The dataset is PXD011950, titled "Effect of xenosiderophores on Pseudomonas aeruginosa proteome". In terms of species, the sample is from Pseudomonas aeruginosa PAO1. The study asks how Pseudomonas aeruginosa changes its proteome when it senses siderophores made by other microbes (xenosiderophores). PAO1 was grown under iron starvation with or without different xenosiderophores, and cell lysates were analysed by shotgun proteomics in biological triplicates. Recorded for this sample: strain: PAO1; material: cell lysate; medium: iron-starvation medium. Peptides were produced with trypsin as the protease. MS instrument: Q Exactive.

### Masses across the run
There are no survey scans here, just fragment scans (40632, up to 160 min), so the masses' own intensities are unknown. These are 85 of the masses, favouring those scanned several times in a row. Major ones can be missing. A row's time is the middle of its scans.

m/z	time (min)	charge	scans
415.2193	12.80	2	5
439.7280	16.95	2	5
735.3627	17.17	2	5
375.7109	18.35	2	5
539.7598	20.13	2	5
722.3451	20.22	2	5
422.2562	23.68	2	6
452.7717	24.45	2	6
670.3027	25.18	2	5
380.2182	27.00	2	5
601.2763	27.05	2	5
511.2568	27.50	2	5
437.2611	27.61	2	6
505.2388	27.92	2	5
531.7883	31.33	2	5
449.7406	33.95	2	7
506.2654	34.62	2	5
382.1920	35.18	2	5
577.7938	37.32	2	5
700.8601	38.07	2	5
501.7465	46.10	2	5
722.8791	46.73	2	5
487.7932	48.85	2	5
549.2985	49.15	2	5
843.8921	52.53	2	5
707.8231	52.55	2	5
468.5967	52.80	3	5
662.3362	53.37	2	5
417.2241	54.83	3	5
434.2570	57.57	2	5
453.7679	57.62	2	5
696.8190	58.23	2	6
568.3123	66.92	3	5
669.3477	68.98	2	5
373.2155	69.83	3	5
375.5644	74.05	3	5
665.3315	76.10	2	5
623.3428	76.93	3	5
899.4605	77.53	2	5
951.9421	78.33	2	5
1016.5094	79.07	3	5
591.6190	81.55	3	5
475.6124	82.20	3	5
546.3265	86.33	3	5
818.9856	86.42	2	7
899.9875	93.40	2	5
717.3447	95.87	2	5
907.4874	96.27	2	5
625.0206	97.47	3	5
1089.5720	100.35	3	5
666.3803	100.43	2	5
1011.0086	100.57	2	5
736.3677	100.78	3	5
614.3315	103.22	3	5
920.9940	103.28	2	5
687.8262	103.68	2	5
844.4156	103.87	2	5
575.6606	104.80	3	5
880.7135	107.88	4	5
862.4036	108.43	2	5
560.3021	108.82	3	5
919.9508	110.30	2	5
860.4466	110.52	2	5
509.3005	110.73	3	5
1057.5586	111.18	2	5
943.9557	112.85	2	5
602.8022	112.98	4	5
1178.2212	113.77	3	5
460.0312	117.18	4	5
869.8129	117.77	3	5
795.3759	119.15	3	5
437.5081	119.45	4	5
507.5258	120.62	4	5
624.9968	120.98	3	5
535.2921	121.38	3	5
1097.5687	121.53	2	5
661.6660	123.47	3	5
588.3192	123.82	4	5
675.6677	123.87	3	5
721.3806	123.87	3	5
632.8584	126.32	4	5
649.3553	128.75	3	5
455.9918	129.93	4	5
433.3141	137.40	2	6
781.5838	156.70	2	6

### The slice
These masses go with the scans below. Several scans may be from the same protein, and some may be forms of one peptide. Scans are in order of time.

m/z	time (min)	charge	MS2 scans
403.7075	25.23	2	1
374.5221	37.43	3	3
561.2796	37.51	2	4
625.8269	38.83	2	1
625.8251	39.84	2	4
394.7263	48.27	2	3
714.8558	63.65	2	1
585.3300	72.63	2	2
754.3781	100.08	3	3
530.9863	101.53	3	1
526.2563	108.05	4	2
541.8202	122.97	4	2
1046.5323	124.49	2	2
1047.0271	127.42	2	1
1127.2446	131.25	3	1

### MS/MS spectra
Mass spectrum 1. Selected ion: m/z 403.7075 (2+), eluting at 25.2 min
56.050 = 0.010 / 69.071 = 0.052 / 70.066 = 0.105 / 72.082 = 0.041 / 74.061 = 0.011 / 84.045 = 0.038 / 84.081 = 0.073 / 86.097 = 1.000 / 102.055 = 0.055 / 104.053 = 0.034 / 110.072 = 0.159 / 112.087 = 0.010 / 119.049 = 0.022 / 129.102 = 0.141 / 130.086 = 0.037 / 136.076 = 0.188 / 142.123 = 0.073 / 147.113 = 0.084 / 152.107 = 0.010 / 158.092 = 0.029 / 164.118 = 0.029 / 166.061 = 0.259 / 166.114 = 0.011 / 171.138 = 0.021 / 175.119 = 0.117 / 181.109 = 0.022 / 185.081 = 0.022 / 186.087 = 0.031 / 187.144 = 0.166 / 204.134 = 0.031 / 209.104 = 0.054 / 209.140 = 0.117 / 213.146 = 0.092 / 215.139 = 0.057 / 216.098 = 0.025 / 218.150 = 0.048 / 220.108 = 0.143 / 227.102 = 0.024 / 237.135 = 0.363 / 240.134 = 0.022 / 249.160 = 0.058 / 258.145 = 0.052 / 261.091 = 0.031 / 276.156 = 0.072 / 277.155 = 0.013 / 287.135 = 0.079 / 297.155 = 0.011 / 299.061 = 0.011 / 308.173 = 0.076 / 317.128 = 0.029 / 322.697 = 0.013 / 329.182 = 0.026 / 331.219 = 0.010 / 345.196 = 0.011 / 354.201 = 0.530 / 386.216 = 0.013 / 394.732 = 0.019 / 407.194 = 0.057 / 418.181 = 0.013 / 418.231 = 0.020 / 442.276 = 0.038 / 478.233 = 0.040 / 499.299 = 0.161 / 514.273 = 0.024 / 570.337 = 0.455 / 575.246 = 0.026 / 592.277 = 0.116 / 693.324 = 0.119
Likeliest peptide: ITNAMEK
How sure: 99%
Source protein: ATP synthase gamma chain (atpG, Q9HT19)
Fragment assignments: T immonium = 74.061; E-H2O immonium = 84.045; K-NH3 immonium = 84.081; L/I immonium = 86.097; E immonium = 102.055; M immonium = 104.053; y1-H2O = 129.102; y1-NH3 = 130.086; y1 = 147.113; a2 = 187.144; b2 = 215.139; y2-H2O = 258.145; y2 = 276.156; int. TNA = 287.135; int. NAM = 317.128; b3 = 329.182; y3 = 407.194; y4 = 478.233; y5-NH3 = 575.246; y5 = 592.277; y6 = 693.324
Probably mixed in: VHAGPAVR (2+, m/z 403.74): y1 = 175.119; b2 = 237.135; b3 = 308.173; y4 = 442.276; y5 = 499.299; y6 = 570.337

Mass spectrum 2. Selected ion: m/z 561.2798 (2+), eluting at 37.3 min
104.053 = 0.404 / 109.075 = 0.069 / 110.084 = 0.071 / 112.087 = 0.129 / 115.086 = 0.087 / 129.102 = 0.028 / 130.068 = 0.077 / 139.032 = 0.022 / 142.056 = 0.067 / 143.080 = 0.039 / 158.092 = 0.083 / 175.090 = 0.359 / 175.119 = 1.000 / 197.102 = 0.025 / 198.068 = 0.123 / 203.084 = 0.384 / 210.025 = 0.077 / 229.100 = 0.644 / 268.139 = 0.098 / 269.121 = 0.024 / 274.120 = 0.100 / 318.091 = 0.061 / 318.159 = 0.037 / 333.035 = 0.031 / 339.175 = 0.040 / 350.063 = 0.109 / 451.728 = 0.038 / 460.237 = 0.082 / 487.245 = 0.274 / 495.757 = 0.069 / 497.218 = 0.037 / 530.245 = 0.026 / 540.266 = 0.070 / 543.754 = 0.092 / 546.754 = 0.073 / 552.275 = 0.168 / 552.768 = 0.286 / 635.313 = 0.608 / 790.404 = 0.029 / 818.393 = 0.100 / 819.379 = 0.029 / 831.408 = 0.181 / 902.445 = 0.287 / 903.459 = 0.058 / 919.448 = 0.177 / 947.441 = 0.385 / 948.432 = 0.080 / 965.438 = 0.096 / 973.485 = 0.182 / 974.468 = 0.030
Likeliest peptide: MAAGRPYAER
How sure: 99%
Source protein: ATP synthase gamma chain (atpG, Q9HT19)
Fragment assignments: M immonium = 104.053; R-NH3 immonium = 112.087; int. AA-CO = 115.086; int. AA = 143.080; y1-NH3 = 158.092; a2 = 175.090; y1 = 175.119; b2 = 203.084; b3 = 274.120; y5++ = 318.159; y8-NH3++ = 451.728; y8++ = 460.237; b5 = 487.245; y9++ = 495.757; parent-H2O++ = 552.275; parent-NH3++ = 552.768; y5 = 635.313; a8 = 790.404; b8 = 818.393; y7-NH3 = 831.408; y8-NH3 = 902.445; a9 = 919.448; b9 = 947.441; y9-NH3 = 973.485

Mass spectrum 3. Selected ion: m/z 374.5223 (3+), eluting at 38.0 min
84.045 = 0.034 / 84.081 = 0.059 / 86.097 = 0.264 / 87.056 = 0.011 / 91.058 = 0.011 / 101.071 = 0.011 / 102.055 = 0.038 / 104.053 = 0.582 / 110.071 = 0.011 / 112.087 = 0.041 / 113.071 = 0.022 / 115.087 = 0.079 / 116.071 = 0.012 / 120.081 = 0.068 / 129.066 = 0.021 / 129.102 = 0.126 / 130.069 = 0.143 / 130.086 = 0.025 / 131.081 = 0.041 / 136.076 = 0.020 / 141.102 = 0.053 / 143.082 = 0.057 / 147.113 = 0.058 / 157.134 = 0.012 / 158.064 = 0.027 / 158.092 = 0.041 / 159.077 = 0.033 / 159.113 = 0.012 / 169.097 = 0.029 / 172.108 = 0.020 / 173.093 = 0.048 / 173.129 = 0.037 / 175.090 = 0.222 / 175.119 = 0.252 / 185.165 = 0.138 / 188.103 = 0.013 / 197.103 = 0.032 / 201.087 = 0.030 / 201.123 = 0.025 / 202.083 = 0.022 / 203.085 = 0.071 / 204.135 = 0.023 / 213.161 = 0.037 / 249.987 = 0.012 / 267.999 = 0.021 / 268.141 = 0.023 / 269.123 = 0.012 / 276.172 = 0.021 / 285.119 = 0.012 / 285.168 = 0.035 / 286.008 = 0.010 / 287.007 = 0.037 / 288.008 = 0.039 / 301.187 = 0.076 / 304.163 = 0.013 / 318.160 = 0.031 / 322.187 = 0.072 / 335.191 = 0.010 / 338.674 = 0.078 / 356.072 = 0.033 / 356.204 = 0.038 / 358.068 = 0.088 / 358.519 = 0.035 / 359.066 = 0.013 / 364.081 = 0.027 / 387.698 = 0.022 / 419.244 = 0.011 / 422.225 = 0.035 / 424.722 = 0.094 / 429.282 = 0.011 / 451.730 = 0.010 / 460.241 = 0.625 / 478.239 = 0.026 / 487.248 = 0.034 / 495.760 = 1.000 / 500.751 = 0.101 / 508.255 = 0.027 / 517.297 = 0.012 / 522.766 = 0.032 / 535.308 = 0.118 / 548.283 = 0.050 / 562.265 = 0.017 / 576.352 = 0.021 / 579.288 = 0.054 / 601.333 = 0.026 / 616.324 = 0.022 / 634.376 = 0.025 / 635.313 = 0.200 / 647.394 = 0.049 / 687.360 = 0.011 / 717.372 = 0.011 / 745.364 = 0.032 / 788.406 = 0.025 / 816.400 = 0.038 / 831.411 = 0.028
Same neutral mass as scan 2, at another charge. Recurring here: that scan's b2, b5, y1, y5, y5++, y8++ and y9++.
Likeliest peptide: MAAGRPYAER
How sure: 99%
Source protein: ATP synthase gamma chain (atpG, Q9HT19)
Fragment assignments: E-H2O immonium = 84.045; int. AG-CO = 101.071; E immonium = 102.055; M immonium = 104.053; R-NH3 immonium = 112.087; int. AA-CO = 115.087; int. AG = 129.066; Y immonium = 136.076; int. AA = 143.082; y1-NH3 = 158.092; int. AE-CO = 173.093; a2 = 175.090; y1 = 175.119; y3++ = 188.103; int. AE = 201.087; b2 = 203.085; int. AGR = 285.168; y2 = 304.163; y5++ = 318.160; int. AAGR = 356.204; y6-NH3++ = 387.698; y7++ = 424.722; y8-NH3++ = 451.730; y8++ = 460.241; b5 = 487.248; y9++ = 495.760; y5 = 635.313; y7-NH3 = 831.411

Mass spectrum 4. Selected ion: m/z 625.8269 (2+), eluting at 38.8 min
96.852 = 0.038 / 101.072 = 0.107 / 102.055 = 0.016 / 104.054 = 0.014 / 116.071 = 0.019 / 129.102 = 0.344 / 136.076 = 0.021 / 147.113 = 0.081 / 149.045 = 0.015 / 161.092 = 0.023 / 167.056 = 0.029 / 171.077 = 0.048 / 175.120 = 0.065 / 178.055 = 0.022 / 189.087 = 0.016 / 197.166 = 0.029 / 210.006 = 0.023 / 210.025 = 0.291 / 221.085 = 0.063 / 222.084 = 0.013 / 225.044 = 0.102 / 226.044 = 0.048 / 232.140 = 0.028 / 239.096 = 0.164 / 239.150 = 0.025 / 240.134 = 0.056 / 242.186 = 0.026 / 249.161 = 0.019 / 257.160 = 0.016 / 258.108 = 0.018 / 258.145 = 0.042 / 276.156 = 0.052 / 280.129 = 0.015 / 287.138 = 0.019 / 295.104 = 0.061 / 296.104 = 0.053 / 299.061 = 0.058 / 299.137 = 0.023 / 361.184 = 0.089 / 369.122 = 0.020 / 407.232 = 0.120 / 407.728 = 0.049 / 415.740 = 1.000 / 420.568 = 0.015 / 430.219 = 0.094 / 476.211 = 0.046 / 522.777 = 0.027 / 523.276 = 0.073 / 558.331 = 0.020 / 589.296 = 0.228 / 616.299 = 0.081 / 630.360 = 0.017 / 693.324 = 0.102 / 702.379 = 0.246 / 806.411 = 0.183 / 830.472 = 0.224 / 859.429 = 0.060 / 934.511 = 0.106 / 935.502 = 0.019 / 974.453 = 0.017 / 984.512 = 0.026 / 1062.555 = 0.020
Relative to scan 1, this peptide measures about 444.24 Da heavier. Recurring here: scan 1's y1, y2 and y6.
Likeliest peptide: STQKITNAMEK
How sure: 99%
Source protein: ATP synthase gamma chain (atpG, Q9HT19)
Fragment assignments: Q immonium = 101.072; E immonium = 102.055; M immonium = 104.054; y1-H2O = 129.102; y1 = 147.113; a2 = 161.092; b2-H2O = 171.077; b2 = 189.087; y2-H2O = 258.145; y2 = 276.156; b3-H2O = 299.137; y9-H2O++ = 522.777; y9-NH3++ = 523.276; b5 = 558.331; y6 = 693.324; y7 = 806.411; y8 = 934.511; y9 = 1062.555

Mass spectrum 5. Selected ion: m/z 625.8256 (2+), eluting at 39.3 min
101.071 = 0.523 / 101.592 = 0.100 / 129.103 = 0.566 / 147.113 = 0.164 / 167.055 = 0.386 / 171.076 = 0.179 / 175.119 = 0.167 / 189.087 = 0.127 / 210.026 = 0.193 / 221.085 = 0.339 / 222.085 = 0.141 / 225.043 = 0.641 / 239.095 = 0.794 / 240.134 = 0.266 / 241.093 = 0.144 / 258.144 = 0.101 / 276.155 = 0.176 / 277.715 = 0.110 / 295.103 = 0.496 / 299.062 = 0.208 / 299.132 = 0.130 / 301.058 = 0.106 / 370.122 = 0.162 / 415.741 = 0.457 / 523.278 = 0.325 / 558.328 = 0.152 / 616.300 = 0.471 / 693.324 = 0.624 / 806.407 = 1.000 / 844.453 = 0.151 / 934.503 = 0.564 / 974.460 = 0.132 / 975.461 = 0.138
Same precursor as scan 4. Recurring here: that scan's b2, b5, y1, y2, y6, y7 and y8.
Likeliest peptide: STQKITNAMEK
How sure: 99%
Source protein: ATP synthase gamma chain (atpG, Q9HT19)
Fragment assignments: Q immonium = 101.071; y1-H2O = 129.103; y1 = 147.113; b2-H2O = 171.076; b2 = 189.087; y2-H2O = 258.144; y2 = 276.155; b3-H2O = 299.132; b5 = 558.328; y6 = 693.324; y7 = 806.407; b8 = 844.453; y8 = 934.503

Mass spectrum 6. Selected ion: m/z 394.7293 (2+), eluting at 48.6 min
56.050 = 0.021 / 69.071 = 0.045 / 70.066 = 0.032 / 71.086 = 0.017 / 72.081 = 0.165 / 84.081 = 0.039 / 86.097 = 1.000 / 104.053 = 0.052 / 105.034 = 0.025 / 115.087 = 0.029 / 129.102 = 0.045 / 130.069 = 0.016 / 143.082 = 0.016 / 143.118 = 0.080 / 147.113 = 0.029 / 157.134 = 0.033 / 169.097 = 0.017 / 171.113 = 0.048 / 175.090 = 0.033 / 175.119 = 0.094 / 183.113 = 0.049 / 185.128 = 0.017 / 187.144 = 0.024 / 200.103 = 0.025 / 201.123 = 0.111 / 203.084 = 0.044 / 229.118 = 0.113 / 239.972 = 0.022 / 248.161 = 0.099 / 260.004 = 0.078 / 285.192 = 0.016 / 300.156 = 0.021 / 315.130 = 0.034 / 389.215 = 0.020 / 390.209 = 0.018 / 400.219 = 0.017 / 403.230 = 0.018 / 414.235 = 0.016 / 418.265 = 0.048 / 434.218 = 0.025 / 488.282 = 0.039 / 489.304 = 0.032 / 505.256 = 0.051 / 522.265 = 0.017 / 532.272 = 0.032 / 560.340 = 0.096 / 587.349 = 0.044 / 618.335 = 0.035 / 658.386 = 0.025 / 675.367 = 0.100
Likeliest peptide: IDAAGLTK
How sure: 99%
Source protein: Lon protease (lon, Q9I2T9)
Fragment assignments: K-NH3 immonium = 84.081; L/I immonium = 86.097; int. AA-CO = 115.087; y1-H2O = 129.102; int. AA = 143.082; int. GL-CO = 143.118; y1 = 147.113; int. GL = 171.113; int. AAG = 200.103; a2 = 201.123; b2 = 229.118; y2 = 248.161; b3 = 300.156; int. DAAG = 315.130; y4 = 418.265; y5 = 489.304; y6 = 560.340; y7 = 675.367

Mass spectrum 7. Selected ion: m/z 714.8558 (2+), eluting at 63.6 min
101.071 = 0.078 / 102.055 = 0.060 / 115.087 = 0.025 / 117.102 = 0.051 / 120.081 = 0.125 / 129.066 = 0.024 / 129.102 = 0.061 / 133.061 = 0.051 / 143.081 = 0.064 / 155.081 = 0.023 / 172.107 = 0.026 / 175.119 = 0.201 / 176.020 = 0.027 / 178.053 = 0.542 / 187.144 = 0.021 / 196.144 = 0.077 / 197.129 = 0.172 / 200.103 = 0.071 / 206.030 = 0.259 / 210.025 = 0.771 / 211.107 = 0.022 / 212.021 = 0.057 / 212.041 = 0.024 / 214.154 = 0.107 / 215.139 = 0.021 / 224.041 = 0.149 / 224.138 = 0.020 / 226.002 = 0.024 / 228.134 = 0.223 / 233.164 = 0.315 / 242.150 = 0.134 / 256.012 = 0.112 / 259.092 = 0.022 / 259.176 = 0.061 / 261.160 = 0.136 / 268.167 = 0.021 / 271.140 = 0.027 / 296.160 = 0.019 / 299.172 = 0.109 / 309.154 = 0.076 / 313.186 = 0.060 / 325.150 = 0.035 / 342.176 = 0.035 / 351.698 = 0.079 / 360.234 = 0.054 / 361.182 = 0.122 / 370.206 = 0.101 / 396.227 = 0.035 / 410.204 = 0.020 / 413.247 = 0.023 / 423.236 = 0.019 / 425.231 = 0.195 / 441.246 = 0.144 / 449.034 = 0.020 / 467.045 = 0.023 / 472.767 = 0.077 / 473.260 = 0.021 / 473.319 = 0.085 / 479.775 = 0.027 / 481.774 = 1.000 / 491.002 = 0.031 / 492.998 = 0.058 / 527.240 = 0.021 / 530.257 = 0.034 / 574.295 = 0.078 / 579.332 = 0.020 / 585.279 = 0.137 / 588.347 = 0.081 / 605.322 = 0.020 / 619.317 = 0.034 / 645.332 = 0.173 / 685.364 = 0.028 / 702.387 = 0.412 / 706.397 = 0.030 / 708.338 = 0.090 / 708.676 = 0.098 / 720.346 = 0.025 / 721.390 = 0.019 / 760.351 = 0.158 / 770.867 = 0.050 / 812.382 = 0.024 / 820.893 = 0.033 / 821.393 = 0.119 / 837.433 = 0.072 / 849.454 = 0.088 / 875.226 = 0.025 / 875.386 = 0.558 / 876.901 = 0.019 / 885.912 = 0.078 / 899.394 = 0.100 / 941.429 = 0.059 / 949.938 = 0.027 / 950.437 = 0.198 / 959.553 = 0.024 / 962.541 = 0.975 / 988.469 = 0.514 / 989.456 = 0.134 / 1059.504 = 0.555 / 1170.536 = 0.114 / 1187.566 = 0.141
Likeliest peptide: AAVQAIDDANVGER
How sure: 99%
Source protein: Lon protease (lon, Q9I2T9)
Fragment assignments: Q immonium = 101.071; E immonium = 102.055; a2 = 115.087; b2 = 143.081; y1 = 175.119; a3 = 214.154; b3-H2O = 224.138; b3 = 242.150; int. NVG = 271.140; int. AVQ = 299.172; int. QAI = 313.186; int. ANVG = 342.176; y3 = 361.182; b4 = 370.206; a5 = 413.247; b5-H2O = 423.236; b5 = 441.246; y10++ = 530.257; y5 = 574.295; y11-H2O++ = 585.279; y6 = 645.332; y7 = 760.351; y8 = 875.386; y9 = 988.469; y10 = 1059.504; y11-NH3 = 1170.536; y11 = 1187.566

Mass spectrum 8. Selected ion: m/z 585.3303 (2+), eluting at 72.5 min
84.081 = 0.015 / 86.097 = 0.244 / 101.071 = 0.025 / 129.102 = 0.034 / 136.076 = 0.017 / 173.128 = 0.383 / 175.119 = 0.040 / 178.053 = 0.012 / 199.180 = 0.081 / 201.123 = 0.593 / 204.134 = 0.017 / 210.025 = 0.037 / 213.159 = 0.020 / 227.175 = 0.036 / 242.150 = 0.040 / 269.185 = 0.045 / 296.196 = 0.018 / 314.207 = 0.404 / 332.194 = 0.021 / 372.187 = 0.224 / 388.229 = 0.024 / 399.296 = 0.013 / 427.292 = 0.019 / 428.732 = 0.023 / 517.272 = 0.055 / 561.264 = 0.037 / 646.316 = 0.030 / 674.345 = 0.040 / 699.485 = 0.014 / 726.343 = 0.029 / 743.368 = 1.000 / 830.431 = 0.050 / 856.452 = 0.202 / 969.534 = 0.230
Likeliest peptide: TVIIPEENVR
How sure: 99%
Source protein: Lon protease (lon, Q9I2T9)
Fragment assignments: L/I immonium = 86.097; a2 = 173.128; y1 = 175.119; int. II-CO = 199.180; b2 = 201.123; int. VI = 213.159; int. II = 227.175; b3-H2O = 296.196; b3 = 314.207; y6++ = 372.187; y3 = 388.229; a4 = 399.296; b4 = 427.292; y7++ = 428.732; y4 = 517.272; y5 = 646.316; y6-NH3 = 726.343; y6 = 743.368; y7 = 856.452; y8 = 969.534

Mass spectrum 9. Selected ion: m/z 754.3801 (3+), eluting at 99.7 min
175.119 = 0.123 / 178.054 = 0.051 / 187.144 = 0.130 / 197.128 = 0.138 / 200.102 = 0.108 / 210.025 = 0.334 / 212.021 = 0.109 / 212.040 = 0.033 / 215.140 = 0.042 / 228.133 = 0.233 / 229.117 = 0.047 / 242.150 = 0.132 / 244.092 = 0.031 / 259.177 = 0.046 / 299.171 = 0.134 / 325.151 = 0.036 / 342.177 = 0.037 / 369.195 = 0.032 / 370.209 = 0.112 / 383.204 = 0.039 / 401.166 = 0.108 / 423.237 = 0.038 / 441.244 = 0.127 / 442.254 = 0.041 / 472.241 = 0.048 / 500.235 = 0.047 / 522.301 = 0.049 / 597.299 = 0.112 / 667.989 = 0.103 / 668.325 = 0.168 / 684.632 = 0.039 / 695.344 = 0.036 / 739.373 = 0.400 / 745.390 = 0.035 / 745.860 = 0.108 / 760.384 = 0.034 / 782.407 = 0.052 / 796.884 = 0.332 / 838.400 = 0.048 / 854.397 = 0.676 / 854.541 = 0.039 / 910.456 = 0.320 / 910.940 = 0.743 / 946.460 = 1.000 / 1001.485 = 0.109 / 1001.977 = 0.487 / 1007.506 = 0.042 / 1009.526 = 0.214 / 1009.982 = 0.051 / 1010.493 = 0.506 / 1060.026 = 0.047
Relative to scan 7, the neutral mass is about 832.42 Da heavier. The peaks in common include that scan's b3, b4, b5 and y1. Moved by the same mass, divided by the ion's charge: scan 7's y10++ to 946.460 (y17++ here).
Likeliest peptide: AAVQAIDDANVGEREAEVFTR
How sure: 99%
Source protein: Lon protease (lon, Q9I2T9)
Fragment assignments: y1 = 175.119; int. QA = 200.102; int. VQ = 228.133; b3 = 242.150; int. AVQ = 299.171; int. ANVG = 342.177; b4 = 370.209; y3 = 423.237; b5 = 441.244; y4 = 522.301; y10++ = 597.299; y12-NH3++ = 695.344; y13++ = 739.373; y14++ = 796.884; b9-NH3 = 838.400; y15++ = 854.397; y16++ = 910.940; y17++ = 946.460; y18-H2O++ = 1001.485; y18-NH3++ = 1001.977; y18++ = 1010.493; y19++ = 1060.026
Probably mixed in: VEGDVVGAYLHGHR (2+, m/z 754.89): b2 = 229.117; b4 = 401.166; b5 = 500.235; y6 = 782.407; y9 = 1009.526

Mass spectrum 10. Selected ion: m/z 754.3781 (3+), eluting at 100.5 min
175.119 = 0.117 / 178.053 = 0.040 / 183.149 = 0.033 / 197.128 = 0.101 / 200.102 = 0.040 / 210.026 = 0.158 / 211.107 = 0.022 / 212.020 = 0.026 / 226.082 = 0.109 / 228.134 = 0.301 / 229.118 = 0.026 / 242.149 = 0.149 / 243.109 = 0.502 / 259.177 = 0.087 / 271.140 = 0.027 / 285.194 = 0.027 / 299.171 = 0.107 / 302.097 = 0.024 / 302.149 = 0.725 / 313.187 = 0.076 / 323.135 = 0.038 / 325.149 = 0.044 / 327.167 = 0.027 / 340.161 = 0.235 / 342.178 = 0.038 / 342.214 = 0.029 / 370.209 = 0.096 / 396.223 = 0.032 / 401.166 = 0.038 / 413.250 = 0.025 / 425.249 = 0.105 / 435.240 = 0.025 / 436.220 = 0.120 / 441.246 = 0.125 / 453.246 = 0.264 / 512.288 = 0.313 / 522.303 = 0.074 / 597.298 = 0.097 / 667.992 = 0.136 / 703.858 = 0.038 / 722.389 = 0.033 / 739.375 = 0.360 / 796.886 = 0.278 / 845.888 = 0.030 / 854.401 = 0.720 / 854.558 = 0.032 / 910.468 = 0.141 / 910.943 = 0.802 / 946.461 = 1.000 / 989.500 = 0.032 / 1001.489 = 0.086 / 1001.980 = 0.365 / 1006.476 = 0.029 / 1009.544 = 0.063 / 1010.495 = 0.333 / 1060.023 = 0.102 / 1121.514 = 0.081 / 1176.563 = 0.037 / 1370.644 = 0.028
Same precursor as scan 9. Recurring here: that scan's y10++, y13++, y14++, y15++, y16++, y17++, y18++ and y19++.
Likeliest peptide: AAVQAIDDANVGEREAEVFTR
How sure: 99%
Source protein: Lon protease (lon, Q9I2T9)
Fragment assignments: y1 = 175.119; int. QA = 200.102; int. VQ = 228.134; int. ID = 229.118; b3 = 242.149; int. NVG = 271.140; int. AVQ = 299.171; int. DDA = 302.097; int. QAI = 313.187; int. ANVG = 342.178; a4 = 342.214; b4 = 370.209; a5 = 413.250; b5 = 441.246; y4 = 522.303; y10++ = 597.298; y12++ = 703.858; y6 = 722.389; y13++ = 739.375; y14++ = 796.886; y15-NH3++ = 845.888; y15++ = 854.401; y16++ = 910.943; y17++ = 946.461; y18-H2O++ = 1001.489; y18-NH3++ = 1001.980; y18++ = 1010.495; y19++ = 1060.023; y10-NH3 = 1176.563

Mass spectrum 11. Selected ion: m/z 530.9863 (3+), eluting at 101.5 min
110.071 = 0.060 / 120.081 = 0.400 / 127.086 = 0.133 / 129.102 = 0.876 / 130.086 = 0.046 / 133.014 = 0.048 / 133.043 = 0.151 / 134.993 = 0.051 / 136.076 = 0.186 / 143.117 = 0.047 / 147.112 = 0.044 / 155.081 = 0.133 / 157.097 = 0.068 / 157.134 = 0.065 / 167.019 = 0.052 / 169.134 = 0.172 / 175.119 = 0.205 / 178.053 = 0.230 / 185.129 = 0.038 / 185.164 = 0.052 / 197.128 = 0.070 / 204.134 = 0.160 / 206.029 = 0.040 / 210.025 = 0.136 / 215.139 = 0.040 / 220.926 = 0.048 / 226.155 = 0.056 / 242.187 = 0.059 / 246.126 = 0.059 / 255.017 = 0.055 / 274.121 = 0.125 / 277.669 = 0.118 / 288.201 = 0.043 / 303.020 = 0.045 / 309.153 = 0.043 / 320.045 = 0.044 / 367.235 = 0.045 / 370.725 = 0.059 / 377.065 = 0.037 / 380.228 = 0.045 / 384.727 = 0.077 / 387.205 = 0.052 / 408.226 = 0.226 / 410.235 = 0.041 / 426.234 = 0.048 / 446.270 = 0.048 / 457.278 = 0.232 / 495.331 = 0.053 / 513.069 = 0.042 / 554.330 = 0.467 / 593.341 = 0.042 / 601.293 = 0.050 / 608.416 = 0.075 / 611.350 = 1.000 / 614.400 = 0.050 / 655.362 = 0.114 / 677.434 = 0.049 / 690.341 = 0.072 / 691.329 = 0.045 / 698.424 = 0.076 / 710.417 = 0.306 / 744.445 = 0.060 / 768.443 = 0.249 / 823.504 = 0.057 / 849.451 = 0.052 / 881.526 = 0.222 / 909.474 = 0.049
Likeliest peptide: LKGPVLC(cam)LVGPPGVGK
How sure: 99%
Source protein: Lon protease (lon, Q9I2T9)
Fragment assignments: y1-H2O = 129.102; y1-NH3 = 130.086; C(cam) immonium = 133.043; y1 = 147.112; y2 = 204.134; b2 = 242.187; y6++ = 277.669; int. GPPG = 309.153; int. GPVL = 367.235; b7++ = 384.727; int. LC(cam)L = 387.205; int. PPGVG = 408.226; y5 = 457.278; b5 = 495.331; y6 = 554.330; b6 = 608.416; y7 = 611.350; y8 = 710.417; b7 = 768.443; y9 = 823.504; b8 = 881.526

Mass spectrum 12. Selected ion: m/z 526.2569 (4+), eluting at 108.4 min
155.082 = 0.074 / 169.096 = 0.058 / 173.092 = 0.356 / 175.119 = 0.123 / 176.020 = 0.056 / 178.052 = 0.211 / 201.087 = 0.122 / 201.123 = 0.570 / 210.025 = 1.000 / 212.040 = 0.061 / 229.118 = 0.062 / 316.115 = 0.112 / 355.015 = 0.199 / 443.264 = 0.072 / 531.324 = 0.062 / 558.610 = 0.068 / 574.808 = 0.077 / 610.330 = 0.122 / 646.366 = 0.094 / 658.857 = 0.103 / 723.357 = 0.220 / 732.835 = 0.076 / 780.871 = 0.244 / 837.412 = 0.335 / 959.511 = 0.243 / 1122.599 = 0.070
Likeliest peptide: AEDILDADHYGLEEVKER
How sure: 99%
Source protein: Lon protease (lon, Q9I2T9)
Fragment assignments: a2 = 173.092; y1 = 175.119; b2 = 201.087; int. DI-CO = 201.123; int. DI = 229.118; b3 = 316.115; y4 = 531.324; y14+++ = 558.610; y12++ = 723.357; y13++ = 780.871; y14++ = 837.412; y8 = 959.511; y9 = 1122.599

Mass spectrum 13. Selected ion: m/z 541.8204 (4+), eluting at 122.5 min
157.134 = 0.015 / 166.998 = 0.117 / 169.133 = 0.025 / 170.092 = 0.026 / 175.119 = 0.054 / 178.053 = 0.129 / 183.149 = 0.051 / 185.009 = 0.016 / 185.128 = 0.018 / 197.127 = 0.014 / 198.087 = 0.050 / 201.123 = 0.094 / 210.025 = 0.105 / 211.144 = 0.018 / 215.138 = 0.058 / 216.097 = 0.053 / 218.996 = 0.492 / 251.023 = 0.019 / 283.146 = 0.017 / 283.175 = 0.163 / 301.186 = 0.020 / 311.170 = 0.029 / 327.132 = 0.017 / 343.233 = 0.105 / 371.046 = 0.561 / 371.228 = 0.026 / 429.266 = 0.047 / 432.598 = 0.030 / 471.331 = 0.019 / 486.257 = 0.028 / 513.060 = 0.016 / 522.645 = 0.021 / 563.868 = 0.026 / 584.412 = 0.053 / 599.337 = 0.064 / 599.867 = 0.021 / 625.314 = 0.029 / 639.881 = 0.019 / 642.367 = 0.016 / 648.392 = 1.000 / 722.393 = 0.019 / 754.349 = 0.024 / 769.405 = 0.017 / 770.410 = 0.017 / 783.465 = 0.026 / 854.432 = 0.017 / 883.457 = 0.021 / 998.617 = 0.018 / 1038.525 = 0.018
Likeliest peptide: DLKEIPDNIKSDLVIKPVK
How sure: 90%
Source protein: Lon protease (lon, Q9I2T9)
Fragment assignments: a2 = 201.123; y3 = 343.233; y4 = 471.331; b4 = 486.257; y18++++ = 513.060; y14+++ = 522.645; y10++ = 563.868; y5 = 584.412; b5 = 599.337; y14++ = 783.465; y9 = 998.617

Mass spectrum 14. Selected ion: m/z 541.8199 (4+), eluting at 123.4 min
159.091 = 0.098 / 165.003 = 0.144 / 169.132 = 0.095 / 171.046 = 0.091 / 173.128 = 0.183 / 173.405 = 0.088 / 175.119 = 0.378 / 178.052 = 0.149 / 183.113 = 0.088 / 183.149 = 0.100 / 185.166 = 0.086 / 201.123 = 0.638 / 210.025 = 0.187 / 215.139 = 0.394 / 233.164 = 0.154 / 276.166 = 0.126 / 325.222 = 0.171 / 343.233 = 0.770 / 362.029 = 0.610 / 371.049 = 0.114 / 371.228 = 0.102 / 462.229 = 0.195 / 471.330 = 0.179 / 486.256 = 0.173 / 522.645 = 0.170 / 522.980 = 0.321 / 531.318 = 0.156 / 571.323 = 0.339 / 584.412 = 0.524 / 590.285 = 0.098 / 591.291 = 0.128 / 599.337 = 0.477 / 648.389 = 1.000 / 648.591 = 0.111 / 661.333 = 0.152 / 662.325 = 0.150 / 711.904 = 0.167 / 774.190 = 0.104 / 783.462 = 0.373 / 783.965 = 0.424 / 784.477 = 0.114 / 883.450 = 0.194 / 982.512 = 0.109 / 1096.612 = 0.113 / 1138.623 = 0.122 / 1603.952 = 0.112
The same precursor as scan 13. The peaks in common include that scan's b4, b5, y3, y4, y5, y14++ and y14+++.
Likeliest peptide: DLKEIPDNIKSDLVIKPVK
How sure: 90%
Source protein: Lon protease (lon, Q9I2T9)
Fragment assignments: a2 = 201.123; y3-H2O = 325.222; y3 = 343.233; int. LKE = 371.228; y4 = 471.330; b4 = 486.256; y14+++ = 522.645; y14+++ M+1 = 522.980; y5 = 584.412; b5 = 599.337; y14++ = 783.462; y14++ M+1 = 783.965

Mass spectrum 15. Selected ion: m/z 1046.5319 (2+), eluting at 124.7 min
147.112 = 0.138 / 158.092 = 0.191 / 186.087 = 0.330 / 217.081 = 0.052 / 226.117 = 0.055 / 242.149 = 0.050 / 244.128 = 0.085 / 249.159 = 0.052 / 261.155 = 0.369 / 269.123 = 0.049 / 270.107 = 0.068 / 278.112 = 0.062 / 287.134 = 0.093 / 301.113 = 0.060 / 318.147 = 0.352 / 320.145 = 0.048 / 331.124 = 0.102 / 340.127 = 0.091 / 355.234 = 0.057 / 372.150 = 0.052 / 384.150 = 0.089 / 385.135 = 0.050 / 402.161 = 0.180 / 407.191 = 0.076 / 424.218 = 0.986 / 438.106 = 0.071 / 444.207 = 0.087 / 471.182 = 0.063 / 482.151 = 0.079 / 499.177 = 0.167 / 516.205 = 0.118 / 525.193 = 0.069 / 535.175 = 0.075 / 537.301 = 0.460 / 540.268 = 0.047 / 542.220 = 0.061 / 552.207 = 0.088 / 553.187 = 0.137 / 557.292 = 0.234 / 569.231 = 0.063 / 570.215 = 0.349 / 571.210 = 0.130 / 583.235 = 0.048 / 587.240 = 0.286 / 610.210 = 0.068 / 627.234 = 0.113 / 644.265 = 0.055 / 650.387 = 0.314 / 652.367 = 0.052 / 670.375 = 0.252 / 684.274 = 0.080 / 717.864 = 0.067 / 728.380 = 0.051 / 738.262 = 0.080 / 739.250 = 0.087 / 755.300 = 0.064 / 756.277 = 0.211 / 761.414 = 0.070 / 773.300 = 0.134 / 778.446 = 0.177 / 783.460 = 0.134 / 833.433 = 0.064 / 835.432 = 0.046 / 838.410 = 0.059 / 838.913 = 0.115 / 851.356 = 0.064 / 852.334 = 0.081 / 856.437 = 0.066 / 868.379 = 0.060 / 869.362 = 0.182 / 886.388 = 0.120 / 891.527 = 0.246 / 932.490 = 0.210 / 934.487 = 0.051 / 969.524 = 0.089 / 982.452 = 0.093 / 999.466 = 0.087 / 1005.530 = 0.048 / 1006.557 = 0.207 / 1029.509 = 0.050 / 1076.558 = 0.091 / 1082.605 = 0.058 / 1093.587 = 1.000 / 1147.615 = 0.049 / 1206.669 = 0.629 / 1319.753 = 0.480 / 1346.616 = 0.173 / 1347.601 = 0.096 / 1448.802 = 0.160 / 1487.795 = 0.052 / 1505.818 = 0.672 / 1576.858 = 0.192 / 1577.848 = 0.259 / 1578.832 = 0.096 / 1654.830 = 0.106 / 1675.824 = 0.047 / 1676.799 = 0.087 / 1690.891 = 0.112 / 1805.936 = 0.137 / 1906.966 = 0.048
Likeliest peptide: NATDNAGELISDLQLIYNK
How sure: 99%
Source protein: ATP synthase gamma chain (atpG, Q9HT19)
Fragment assignments: y1 = 147.112; a2 = 158.092; b2 = 186.087; int. TD = 217.081; int. LQ = 242.149; y2-NH3 = 244.128; y2 = 261.155; b3-H2O = 269.123; b3-NH3 = 270.107; int. YN = 278.112; b3 = 287.134; int. DNA = 301.113; int. TDN = 331.124; int. LQL = 355.234; int. NAGE = 372.150; b4-H2O = 384.150; b4-NH3 = 385.135; b4 = 402.161; y3-NH3 = 407.191; y3 = 424.218; int. SDLQ = 444.207; b5-NH3 = 499.177; b5 = 516.205; y4 = 537.301; b6-H2O = 569.231; b6-NH3 = 570.215; b6 = 587.240; b7-NH3 = 627.234; b7 = 644.265; y5 = 650.387; b8-H2O = 755.300; b8-NH3 = 756.277; y6-NH3 = 761.414; b8 = 773.300; y6 = 778.446; b9-H2O = 868.379; b9-NH3 = 869.362; b9 = 886.388; y7 = 891.527; b10-NH3 = 982.452; b10 = 999.466; y8 = 1006.557; y9-NH3 = 1076.558; y9 = 1093.587; y10 = 1206.669; y11 = 1319.753; y12 = 1448.802; y13-H2O = 1487.795; y13 = 1505.818; y14 = 1576.858; y15 = 1690.891; y16 = 1805.936; y17 = 1906.966

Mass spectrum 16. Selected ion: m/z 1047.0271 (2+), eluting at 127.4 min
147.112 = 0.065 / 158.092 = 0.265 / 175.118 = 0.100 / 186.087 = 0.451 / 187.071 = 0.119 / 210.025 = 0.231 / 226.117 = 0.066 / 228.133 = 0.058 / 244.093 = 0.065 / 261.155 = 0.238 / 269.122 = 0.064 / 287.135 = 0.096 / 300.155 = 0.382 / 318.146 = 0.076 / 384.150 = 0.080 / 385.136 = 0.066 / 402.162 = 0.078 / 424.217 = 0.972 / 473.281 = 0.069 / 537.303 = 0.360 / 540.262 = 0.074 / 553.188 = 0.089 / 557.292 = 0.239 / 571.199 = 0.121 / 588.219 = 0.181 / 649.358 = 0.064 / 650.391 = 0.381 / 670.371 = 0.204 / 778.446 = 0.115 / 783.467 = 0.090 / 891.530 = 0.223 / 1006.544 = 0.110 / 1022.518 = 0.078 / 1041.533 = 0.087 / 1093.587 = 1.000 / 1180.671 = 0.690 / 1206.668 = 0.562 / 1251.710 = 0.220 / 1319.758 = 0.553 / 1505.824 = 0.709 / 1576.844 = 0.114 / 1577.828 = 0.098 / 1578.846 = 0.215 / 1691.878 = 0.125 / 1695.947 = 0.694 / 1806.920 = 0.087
Against scan 15, the neutral mass is about 0.99 Da heavier. The peaks in common include that scan's y6, y7, y8, y9, y10, y11, y13 and y14. Shifted by that mass: scan 15's b6 to 588.219, y15 to 1691.878, y16 to 1806.920.
Likeliest peptide: NATDN(deam)AGELISDLQLIYNK
How sure: 95%
Source protein: ATP synthase gamma chain (atpG, Q9HT19)
Fragment assignments: y1 = 147.112; a2 = 158.092; b2 = 186.087; int. N(deam)A = 187.071; int. N(deam)AG = 244.093; y2 = 261.155; b3-H2O = 269.122; b3 = 287.135; int. GEL = 300.155; b4-H2O = 384.150; b4-NH3 = 385.136; b4 = 402.162; y3 = 424.217; y4 = 537.303; b6-NH3 = 571.199; b6 = 588.219; y5 = 650.391; y6 = 778.446; y7 = 891.530; y8 = 1006.544; y9 = 1093.587; y10 = 1206.668; y11 = 1319.758; y13 = 1505.824; y14 = 1576.844; y15 = 1691.878; y16 = 1806.920

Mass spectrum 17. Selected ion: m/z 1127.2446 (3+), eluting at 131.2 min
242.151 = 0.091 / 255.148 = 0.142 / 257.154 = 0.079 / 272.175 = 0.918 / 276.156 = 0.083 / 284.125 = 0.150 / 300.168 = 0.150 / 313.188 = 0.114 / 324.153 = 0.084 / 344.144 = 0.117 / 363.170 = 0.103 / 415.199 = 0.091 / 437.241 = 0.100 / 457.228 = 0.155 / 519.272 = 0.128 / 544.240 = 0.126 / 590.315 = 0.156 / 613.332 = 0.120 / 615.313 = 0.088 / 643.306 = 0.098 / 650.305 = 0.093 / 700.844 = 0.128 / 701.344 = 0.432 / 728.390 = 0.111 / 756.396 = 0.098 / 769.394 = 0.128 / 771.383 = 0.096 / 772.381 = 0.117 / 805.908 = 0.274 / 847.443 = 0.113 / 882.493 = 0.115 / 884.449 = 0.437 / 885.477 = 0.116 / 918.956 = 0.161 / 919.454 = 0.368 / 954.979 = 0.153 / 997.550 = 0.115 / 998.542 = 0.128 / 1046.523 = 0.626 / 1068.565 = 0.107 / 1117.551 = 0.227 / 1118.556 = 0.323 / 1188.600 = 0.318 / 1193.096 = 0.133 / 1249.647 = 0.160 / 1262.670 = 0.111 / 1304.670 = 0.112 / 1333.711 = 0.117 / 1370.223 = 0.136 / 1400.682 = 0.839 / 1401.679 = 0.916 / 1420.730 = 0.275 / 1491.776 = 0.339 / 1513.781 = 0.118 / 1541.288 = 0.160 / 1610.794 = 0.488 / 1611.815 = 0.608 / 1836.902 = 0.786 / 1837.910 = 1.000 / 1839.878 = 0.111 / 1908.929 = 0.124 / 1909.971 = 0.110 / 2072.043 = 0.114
Likeliest peptide: WIDEVLQIALQYAPEPLPDAAPEMVAKDEK
How sure: 99%
Source protein: Lon protease (lon, Q9I2T9)
Fragment assignments: int. LQ = 242.151; a2 = 272.175; y2 = 276.156; int. PDA = 284.125; b2 = 300.168; int. QIA = 313.188; int. PEP = 324.153; int. DEV = 344.144; b3 = 415.199; int. PEPL = 437.241; int. IDEV = 457.228; y4 = 519.272; b4 = 544.240; y5 = 590.315; a5 = 615.313; b5 = 643.306; y13++ = 700.844; b6 = 756.396; y15++ = 805.908; b7 = 884.449; y17++ = 918.956; b8 = 997.550; y9 = 1046.523; b9 = 1068.565; y10 = 1117.551; y11 = 1188.600; y13 = 1400.682; y13 M+1 = 1401.679; y14 = 1513.781; y15 = 1610.794; y17 = 1836.902; y17 M+1 = 1837.910

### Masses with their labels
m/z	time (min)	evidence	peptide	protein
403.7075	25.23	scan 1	ITNAMEK	atpG
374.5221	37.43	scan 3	MAAGRPYAER	atpG
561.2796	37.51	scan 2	MAAGRPYAER	atpG
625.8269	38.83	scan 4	STQKITNAMEK	atpG
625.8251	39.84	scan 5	STQKITNAMEK	atpG
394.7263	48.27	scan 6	IDAAGLTK	lon
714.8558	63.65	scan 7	AAVQAIDDANVGER	lon
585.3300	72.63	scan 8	TVIIPEENVR	lon
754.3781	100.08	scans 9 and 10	AAVQAIDDANVGEREAEVFTR	lon
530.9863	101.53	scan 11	LKGPVLC(cam)LVGPPGVGK	lon
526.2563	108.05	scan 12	AEDILDADHYGLEEVKER	lon
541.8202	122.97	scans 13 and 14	DLKEIPDNIKSDLVIKPVK	lon
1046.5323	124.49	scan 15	NATDNAGELISDLQLIYNK	atpG
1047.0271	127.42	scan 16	NATDN(deam)AGELISDLQLIYNK	atpG
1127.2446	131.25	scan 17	WIDEVLQIALQYAPEPLPDAAPEMVAKDEK	lon

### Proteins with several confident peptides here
- Scans 1, 2, 3, 4, 5, 15 and 16: 4 peptides of ATP synthase gamma chain (atpG, Q9HT19). These scans cover residues 16-26, 39-48 and 248-266 of its 286 residues.
- Scans 6, 7, 8, 9, 10, 11, 12, 13, 14 and 17: 8 peptides of Lon protease (lon, Q9I2T9). These scans cover residues 108-128, 254-261, 312-329, 343-358 and 728-786 of its 798 residues.